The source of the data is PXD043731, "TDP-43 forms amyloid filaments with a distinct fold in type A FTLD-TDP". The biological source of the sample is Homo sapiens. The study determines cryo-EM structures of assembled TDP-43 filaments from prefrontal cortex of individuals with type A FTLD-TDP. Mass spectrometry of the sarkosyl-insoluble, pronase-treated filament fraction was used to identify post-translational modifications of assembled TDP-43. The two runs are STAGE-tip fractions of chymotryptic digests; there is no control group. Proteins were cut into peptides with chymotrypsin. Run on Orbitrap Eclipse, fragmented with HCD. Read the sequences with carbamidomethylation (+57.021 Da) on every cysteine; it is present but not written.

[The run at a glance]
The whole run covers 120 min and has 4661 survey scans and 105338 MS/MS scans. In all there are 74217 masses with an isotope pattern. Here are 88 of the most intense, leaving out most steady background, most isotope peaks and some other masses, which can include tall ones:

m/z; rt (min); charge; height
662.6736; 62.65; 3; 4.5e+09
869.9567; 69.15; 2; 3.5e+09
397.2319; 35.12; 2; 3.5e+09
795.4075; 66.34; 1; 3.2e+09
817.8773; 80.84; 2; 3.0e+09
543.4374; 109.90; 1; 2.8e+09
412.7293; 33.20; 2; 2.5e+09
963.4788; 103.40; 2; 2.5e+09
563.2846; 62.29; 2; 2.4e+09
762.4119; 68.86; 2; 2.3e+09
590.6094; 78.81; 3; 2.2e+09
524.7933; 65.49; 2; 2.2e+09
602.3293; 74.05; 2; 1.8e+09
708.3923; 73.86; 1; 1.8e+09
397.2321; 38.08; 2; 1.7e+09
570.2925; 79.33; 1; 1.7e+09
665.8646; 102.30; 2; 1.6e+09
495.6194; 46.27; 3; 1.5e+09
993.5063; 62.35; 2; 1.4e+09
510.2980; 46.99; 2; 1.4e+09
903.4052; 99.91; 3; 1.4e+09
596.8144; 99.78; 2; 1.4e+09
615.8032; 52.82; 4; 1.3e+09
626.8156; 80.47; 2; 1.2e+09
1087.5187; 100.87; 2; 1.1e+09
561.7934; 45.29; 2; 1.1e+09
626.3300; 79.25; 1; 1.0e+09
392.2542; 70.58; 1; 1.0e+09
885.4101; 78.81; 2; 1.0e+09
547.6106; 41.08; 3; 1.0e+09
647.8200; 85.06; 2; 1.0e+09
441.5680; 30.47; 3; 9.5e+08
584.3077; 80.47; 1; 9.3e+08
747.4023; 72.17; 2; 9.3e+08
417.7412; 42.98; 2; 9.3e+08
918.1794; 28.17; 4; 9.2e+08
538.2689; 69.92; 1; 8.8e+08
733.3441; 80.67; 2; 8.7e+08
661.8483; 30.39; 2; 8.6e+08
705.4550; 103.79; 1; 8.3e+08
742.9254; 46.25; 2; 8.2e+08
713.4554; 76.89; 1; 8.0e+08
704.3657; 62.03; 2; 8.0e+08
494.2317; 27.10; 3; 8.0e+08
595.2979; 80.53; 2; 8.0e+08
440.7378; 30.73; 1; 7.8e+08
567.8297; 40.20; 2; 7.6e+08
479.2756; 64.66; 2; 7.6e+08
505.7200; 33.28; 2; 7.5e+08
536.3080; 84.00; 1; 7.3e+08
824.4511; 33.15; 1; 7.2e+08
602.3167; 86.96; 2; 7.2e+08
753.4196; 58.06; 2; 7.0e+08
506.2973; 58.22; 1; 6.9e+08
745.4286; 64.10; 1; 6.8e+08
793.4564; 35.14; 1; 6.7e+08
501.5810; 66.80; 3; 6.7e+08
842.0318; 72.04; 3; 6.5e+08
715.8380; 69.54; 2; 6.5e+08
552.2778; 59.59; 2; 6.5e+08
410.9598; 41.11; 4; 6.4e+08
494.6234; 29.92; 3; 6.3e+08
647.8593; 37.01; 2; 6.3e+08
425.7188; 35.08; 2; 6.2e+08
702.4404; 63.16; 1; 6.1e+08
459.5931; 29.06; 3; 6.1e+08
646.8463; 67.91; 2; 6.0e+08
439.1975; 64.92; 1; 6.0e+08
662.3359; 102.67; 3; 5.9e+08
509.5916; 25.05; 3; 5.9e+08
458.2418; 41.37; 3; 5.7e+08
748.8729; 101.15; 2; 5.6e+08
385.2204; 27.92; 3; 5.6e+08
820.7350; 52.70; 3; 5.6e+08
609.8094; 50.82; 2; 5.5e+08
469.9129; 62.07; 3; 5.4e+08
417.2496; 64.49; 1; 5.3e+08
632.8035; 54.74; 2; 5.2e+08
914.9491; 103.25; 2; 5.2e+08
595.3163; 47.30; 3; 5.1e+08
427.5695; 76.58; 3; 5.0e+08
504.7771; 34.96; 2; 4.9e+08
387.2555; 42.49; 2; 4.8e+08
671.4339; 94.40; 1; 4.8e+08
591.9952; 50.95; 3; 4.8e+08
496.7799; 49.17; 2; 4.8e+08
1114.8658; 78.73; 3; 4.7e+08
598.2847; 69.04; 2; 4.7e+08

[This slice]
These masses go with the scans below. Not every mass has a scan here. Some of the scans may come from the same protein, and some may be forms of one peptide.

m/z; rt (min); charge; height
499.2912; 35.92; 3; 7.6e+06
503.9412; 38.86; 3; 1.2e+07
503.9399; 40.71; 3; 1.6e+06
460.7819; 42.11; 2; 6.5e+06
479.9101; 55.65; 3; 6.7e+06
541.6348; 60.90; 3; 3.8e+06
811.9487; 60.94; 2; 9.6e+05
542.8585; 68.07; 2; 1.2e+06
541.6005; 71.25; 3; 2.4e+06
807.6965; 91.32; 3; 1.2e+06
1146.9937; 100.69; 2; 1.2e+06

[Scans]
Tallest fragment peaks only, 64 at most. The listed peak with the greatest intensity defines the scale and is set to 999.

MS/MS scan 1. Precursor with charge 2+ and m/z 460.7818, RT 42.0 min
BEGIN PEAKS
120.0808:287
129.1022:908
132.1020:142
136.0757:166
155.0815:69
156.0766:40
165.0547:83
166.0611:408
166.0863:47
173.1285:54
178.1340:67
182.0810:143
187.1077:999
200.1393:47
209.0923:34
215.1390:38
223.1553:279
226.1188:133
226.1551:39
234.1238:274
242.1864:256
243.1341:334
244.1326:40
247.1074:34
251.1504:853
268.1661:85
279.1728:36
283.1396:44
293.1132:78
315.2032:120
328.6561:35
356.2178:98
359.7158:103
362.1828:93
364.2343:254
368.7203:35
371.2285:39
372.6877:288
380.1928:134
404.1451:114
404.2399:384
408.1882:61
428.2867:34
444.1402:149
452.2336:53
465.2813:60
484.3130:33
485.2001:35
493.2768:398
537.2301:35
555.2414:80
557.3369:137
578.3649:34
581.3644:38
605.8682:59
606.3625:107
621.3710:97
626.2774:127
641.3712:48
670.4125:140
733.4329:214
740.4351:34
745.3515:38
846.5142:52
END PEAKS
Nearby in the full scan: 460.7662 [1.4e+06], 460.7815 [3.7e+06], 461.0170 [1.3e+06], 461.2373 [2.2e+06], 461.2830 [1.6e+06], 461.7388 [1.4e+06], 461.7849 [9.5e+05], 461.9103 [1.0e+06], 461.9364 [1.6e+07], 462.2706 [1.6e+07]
Peptide: IHLEIKPA
Confidence in the match: highly likely, 90%
Lower-ranked matches: HLEIKPAI [less likely, 5%]
More than one sequence is compatible with the scan.
Assignments for the first candidate: y2 = 187.11; y3 = 315.20; y4 = 428.29; y6 = 670.41; y7++ = 404.24; b2 = 251.15; b3 = 364.23; b4 = 493.28; b5 = 606.36; a2 = 223.16; a4 = 465.28; a5 = 578.36; internal-LEI = 356.22; internal-HLE-H2O = 362.18; internal-EIK = 371.23; internal-HLE = 380.19; internal-LEIK = 484.31

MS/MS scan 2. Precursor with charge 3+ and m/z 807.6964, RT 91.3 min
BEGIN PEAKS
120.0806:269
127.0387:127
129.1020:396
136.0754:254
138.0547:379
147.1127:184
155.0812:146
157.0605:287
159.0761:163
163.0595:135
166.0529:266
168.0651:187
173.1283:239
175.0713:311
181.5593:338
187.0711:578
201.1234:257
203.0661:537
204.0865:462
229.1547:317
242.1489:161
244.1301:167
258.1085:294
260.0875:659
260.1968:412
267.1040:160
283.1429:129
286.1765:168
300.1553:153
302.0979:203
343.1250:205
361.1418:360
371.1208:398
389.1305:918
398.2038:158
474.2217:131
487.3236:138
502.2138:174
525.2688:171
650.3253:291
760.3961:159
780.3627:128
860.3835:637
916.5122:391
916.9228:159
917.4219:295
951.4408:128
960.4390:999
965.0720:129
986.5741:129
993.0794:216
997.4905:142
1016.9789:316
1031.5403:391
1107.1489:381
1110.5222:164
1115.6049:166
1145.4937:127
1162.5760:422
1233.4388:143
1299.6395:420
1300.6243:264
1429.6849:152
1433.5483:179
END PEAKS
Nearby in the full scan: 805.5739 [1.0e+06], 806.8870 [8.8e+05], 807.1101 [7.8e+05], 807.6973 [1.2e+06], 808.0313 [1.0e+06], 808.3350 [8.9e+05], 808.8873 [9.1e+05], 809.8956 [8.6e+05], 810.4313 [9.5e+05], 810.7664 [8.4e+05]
Peptide: SDGEISICMEHMDGGSLDQVLK
Confidence in the match: almost certain, 99%
Assignments: y1 = 147.11; y2 = 260.20; y4 = 487.32; y9 = 916.51; y10 = 1031.54; y11 = 1162.58; y12 = 1299.64; y12++ = 650.33; y14++ = 780.36; y15++ = 860.38; y16++ = 916.92; y17++ = 960.44; y18++ = 1016.98; b2 = 203.07; b3 = 260.09; b4 = 389.13; b5 = 502.21; y1-H2O = 129.10; b4-H2O = 371.12; a2 = 175.07; a5 = 474.22; internal-GE-CO = 159.08; internal-IS-CO = 173.13; internal-GE = 187.07; internal-IS = 201.12; internal-GEI = 300.16; internal-DGE = 302.10; y16++ 13C = 917.42

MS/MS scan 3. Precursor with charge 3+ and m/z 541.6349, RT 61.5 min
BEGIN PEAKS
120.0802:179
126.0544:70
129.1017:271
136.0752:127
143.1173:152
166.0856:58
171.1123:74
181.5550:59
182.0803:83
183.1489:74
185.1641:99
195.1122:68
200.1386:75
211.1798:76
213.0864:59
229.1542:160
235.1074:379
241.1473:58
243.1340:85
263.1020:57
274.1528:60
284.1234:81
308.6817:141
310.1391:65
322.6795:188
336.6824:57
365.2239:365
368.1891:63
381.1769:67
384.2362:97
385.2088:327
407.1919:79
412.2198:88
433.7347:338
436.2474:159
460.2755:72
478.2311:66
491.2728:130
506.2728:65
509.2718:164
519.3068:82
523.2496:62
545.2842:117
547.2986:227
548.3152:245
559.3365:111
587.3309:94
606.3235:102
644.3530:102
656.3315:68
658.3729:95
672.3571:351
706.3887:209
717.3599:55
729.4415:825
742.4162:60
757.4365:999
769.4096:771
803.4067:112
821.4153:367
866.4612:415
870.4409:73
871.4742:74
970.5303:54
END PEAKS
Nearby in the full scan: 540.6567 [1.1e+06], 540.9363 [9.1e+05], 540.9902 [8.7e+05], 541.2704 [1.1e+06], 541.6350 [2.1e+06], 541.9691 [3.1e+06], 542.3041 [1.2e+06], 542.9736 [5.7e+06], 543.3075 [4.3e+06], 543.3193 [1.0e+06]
Peptide: AVGRYPIPPPDAKEL
Confidence in the match: almost certain, 99%
Assignments: y4 = 460.28; y6 = 672.36; y6++ = 336.68; y7 = 769.41; y7++ = 385.21; y8 = 866.46; y8++ = 433.73; b2 = 171.11; b4 = 384.24; b5 = 547.30; b5++ = 274.15; b6 = 644.35; b6++ = 322.68; b7 = 757.44; y2-H2O = 243.13; a2 = 143.12; a3 = 200.14; a5 = 519.31; a7 = 729.44; internal-PP = 195.11; internal-PD = 213.09; internal-PDA = 284.12; internal-PPD = 310.14; internal-PPDA = 381.18; internal-PPPD = 407.19; internal-PDAK = 412.22; internal-PPPDA = 478.23; internal-PPDAK = 509.27; internal-PPPDAK = 606.32; Imm-Y = 136.08

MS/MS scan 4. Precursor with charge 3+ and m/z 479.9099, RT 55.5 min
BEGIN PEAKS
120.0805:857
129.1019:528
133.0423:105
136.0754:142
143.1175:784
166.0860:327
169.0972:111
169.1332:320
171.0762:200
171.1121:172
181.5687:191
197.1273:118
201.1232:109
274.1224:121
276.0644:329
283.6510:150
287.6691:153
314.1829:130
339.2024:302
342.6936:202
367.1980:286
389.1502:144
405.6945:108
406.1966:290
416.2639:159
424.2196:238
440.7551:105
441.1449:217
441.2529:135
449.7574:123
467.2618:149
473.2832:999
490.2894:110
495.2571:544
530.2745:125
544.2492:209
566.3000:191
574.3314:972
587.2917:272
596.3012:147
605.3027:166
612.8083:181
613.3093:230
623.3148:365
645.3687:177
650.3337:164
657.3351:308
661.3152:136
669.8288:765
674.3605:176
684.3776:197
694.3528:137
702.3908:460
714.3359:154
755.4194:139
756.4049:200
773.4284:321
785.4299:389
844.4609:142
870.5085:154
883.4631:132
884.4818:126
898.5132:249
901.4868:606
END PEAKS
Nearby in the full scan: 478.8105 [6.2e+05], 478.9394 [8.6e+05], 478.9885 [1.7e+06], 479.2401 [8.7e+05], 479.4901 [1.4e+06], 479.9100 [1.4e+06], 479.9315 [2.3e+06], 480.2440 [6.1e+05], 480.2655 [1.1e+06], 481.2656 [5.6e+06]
Peptide: VNSRGEIKLCDF
Confidence in the match: almost certain, 99%
Assignments: y1 = 166.09; y3 = 441.14; y10++ = 612.81; y11++ = 669.83; b7 = 756.40; b8 = 884.48; y11-NH3++ = 661.32; b9-H2O++ = 490.29; Imm-F = 120.08; Imm-C(cam) = 133.04; y10++ 13C = 613.31

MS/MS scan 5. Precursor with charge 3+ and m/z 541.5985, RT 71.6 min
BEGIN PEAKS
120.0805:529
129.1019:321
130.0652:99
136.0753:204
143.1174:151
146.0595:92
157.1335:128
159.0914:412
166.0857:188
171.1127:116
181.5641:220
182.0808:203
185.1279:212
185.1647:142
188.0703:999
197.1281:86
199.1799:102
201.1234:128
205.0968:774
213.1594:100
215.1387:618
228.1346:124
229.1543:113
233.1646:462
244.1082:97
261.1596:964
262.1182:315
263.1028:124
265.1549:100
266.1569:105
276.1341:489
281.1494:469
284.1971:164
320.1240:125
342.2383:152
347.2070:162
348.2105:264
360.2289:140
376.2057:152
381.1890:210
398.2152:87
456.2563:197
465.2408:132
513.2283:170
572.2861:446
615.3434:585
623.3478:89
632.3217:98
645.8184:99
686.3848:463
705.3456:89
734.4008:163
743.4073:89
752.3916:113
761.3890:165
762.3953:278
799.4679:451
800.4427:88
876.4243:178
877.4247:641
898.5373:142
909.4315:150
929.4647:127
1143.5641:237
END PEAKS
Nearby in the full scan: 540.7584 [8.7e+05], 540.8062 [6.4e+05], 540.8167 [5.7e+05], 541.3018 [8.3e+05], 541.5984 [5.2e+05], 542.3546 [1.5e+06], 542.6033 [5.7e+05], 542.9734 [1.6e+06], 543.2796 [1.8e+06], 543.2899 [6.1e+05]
Peptide: IKRSDAEEVDFAGW
Confidence in the match: highly likely, 90%
Assignments: y1 = 205.10; y2 = 262.12; b8 = 929.46; b8++ = 465.24; b10 = 1143.56; b10++ = 572.29; b11++ = 645.82; y2-H2O = 244.11; Imm-F = 120.08; Imm-W = 159.09

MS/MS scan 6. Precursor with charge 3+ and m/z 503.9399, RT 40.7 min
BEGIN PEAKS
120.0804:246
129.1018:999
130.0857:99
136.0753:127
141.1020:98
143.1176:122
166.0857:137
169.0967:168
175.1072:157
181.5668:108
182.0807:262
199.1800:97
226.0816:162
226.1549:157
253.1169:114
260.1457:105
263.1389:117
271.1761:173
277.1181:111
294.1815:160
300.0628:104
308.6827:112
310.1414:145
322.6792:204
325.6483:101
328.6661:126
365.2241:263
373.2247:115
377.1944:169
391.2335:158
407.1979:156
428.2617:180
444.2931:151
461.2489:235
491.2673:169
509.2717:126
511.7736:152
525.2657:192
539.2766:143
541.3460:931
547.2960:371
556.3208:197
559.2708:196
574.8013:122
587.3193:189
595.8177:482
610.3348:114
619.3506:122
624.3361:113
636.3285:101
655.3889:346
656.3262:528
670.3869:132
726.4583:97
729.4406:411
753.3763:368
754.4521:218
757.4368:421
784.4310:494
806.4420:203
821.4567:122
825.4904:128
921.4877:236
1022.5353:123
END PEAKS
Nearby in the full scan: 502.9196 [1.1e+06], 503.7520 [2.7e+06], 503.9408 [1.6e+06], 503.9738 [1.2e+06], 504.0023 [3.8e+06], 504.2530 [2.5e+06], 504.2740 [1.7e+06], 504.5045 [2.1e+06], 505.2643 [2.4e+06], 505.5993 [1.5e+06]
Compared with scan 3, this peptide measures about 113.08 Da lighter. Shared peaks include that scan's b5, b6++ and b7. Shifted by that mass, divided by the ion's charge: scan 3's y6 to 559.27 (y5 here), y7 to 656.33 (y6 here), y7++ to 328.67 (y6++ here), y8 to 753.38 (y7 here), y8++ to 377.19 (y7++ here).
Peptide: AVGRYPIPPPDAKE
Confidence in the match: highly likely, 90%
Assignments: y5 = 559.27; y6 = 656.33; y6++ = 328.67; y7 = 753.38; y7++ = 377.19; b5 = 547.30; b6++ = 322.68; b7 = 757.44; a2 = 143.12; a7 = 729.44; Imm-Y = 136.08

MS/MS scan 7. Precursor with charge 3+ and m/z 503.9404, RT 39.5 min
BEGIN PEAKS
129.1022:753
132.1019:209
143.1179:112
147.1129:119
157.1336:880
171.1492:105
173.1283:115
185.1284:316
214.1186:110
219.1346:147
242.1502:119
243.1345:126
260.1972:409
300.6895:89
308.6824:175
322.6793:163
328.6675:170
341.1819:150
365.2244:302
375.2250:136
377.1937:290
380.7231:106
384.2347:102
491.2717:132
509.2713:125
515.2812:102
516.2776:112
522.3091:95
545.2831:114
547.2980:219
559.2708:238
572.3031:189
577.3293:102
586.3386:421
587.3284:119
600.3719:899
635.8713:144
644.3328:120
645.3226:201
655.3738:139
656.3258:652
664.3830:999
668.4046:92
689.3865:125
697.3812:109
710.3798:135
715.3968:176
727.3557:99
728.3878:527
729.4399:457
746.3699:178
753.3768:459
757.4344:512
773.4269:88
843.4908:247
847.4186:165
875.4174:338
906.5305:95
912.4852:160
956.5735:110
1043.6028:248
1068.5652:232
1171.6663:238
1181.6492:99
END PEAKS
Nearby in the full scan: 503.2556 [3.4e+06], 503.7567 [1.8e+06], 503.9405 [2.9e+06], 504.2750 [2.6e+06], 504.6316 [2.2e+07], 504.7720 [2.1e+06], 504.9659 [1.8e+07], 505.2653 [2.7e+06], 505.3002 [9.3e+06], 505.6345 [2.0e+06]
Same precursor as scan 6. The peaks in common include that scan's b5, b6++, b7, y5, y6, y6++, y7 and y7++.
Peptide: AVGRYPIPPPDAKE
Confidence in the match: highly likely, 90%
Assignments: y5 = 559.27; y6 = 656.33; y6++ = 328.67; y7 = 753.38; y7++ = 377.19; b4 = 384.23; b5 = 547.30; b6++ = 322.68; b7 = 757.43; a2 = 143.12; a7 = 729.44

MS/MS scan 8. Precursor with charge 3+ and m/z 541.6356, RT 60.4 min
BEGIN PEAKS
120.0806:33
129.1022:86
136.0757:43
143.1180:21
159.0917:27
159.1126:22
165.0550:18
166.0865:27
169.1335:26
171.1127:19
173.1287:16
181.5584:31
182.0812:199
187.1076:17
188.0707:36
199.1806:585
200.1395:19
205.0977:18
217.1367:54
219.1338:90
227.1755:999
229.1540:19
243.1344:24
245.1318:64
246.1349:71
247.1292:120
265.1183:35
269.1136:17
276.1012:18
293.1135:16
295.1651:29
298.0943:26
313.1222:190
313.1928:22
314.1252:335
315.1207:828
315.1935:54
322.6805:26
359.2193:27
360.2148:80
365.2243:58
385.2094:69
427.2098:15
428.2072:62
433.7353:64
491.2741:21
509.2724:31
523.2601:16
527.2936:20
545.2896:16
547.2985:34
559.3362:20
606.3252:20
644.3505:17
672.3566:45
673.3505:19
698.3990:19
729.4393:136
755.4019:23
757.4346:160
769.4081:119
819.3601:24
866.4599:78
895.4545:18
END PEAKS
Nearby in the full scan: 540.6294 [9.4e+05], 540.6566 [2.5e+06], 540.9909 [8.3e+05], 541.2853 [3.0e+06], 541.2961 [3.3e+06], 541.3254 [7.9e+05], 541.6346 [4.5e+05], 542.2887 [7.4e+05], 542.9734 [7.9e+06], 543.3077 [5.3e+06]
The same precursor as scan 3. Shared peaks include that scan's b6, b6++, b7, y6, y7, y7++, y8 and y8++.
Peptide: AVGRYPIPPPDAKEL
Confidence in the match: highly likely, 90%
Assignments: y6 = 672.36; y7 = 769.41; y7++ = 385.21; y8 = 866.46; y8++ = 433.74; b2 = 171.11; b5 = 547.30; b6 = 644.35; b6++ = 322.68; b7 = 757.43; y2-H2O = 243.13; a2 = 143.12; a3 = 200.14; a7 = 729.44; Imm-Y = 136.08

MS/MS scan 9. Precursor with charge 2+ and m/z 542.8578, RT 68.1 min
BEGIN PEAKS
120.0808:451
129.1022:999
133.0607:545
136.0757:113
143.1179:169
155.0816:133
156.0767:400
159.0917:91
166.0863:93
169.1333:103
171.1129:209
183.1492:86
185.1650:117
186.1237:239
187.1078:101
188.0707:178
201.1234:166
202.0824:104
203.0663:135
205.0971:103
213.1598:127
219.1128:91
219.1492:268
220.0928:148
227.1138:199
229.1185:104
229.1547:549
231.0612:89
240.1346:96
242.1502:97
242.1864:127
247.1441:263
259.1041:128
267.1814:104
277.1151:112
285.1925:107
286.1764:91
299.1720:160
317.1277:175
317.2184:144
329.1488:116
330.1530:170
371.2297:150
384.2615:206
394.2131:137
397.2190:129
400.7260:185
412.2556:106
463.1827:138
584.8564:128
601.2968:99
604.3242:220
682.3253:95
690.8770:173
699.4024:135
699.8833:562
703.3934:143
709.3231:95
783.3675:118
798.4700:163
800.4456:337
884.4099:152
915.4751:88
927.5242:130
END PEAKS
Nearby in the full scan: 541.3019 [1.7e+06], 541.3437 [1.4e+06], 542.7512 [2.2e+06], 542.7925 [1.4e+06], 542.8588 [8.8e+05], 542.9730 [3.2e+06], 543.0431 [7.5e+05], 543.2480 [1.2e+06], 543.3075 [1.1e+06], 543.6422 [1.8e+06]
Peptide: GKVSIAVIKGL
Confidence in the match: highly likely, 90%
Assignments: y3 = 317.22; b2 = 186.12; b3 = 285.19; y2-H2O = 171.11; b3-H2O = 267.18

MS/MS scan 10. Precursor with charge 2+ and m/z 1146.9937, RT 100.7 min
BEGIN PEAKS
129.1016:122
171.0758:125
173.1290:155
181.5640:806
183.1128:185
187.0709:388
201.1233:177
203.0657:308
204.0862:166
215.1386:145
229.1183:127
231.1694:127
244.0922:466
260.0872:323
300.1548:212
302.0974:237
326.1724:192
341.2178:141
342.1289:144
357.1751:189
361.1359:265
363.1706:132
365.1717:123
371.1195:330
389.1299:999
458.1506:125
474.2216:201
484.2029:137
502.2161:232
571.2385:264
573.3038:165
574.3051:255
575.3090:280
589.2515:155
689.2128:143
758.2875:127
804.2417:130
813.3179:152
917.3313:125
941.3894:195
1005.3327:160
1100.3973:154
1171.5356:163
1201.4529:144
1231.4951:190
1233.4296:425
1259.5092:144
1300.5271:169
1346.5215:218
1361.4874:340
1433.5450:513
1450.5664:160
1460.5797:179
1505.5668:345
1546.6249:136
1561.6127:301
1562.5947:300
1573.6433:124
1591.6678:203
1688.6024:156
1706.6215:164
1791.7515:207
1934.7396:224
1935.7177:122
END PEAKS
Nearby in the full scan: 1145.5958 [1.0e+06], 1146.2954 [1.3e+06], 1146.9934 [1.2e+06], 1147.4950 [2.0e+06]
Relative to scan 2, the neutral mass is about 128.09 Da lighter. Shared peaks include that scan's b2, b3, b4 and b5. Moved by the same mass: scan 2's y12 to 1171.54 (y11 here).
Peptide: SDGEISICMEHMDGGSLDQVL
Confidence in the match: almost certain, 99%
Assignments: y2 = 231.17; y11 = 1171.54; y14 = 1591.67; y16 = 1791.75; b2 = 203.07; b3 = 260.09; b4 = 389.13; b5 = 502.22; b6 = 589.25; b11 = 1259.51; b13 = 1505.57; b14 = 1562.59; b16 = 1706.62; b18 = 1934.74; y3-H2O = 341.22; y14-H2O = 1573.64; b4-H2O = 371.12; b5-H2O = 484.20; b6-H2O = 571.24; b16-H2O = 1688.60; a4 = 361.14; a5 = 474.22; internal-GEI = 300.15; internal-DGE = 302.10; internal-LDQ = 357.18

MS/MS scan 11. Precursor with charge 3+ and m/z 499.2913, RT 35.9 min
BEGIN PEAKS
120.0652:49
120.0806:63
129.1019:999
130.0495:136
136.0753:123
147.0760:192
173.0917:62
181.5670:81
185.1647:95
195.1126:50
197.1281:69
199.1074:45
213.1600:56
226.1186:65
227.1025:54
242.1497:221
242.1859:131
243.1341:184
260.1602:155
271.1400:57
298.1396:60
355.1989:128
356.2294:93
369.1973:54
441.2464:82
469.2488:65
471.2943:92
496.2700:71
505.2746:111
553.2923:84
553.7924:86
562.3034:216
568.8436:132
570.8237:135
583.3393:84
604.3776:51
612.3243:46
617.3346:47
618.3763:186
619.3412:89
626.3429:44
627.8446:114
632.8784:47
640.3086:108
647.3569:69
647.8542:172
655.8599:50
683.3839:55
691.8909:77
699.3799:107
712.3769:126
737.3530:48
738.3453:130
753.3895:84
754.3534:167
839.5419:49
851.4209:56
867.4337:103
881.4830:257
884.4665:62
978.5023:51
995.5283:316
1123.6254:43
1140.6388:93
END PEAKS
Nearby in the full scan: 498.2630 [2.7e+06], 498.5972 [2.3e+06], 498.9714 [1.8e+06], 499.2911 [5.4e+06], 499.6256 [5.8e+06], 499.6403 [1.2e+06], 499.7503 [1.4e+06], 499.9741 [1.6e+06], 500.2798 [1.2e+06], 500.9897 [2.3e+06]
Peptide: IKNPAERADLKQL
Confidence in the match: highly likely, 90%
Assignments: y2 = 260.16; y10 = 1140.64; y10++ = 570.82; y11++ = 627.84; y12++ = 691.89; b2 = 242.19; b3 = 356.23; b9 = 995.53; y2-H2O = 242.15; y2-NH3 = 243.13; y12-NH3++ = 683.38; b9-NH3 = 978.50; internal-PAE = 298.14; internal-PAERAD = 640.31

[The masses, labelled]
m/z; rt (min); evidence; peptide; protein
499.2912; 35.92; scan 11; IKNPAERADLKQL; MAP2K1
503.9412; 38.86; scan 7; AVGRYPIPPPDAKE; MAP2K1 (or a close relative)
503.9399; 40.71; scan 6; AVGRYPIPPPDAKE; MAP2K1 (or a close relative)
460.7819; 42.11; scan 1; IHLEIKPA; MAP2K1 (or a close relative)
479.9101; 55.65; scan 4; VNSRGEIKLCDF; MAP2K1 (or a close relative)
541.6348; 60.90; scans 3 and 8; AVGRYPIPPPDAKEL; MAP2K1 (or a close relative)
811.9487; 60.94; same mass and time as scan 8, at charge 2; AVGRYPIPPPDAKEL; MAP2K1 (or a close relative)
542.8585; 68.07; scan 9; GKVSIAVIKGL; MAP2K1
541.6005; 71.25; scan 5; IKRSDAEEVDFAGW; MAP2K1
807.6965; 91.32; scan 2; SDGEISICMEHMDGGSLDQVLK; MAP2K1 (or a close relative)
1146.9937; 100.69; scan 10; SDGEISICMEHMDGGSLDQVL; MAP2K1 (or a close relative)

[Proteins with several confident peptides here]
- Scans 1, 2, 3, 4, 5, 6, 7, 8, 9, 10 and 11: 9 peptides of Dual specificity mitogen-activated protein kinase kinase 1 (MAP2K1, Q02750). These scans cover residues 99-106, 135-156, 167-177, 198-209, 257-271, 343-355 and 361-374 of its 393 residues. 6 of the peptides could also come from a close relative.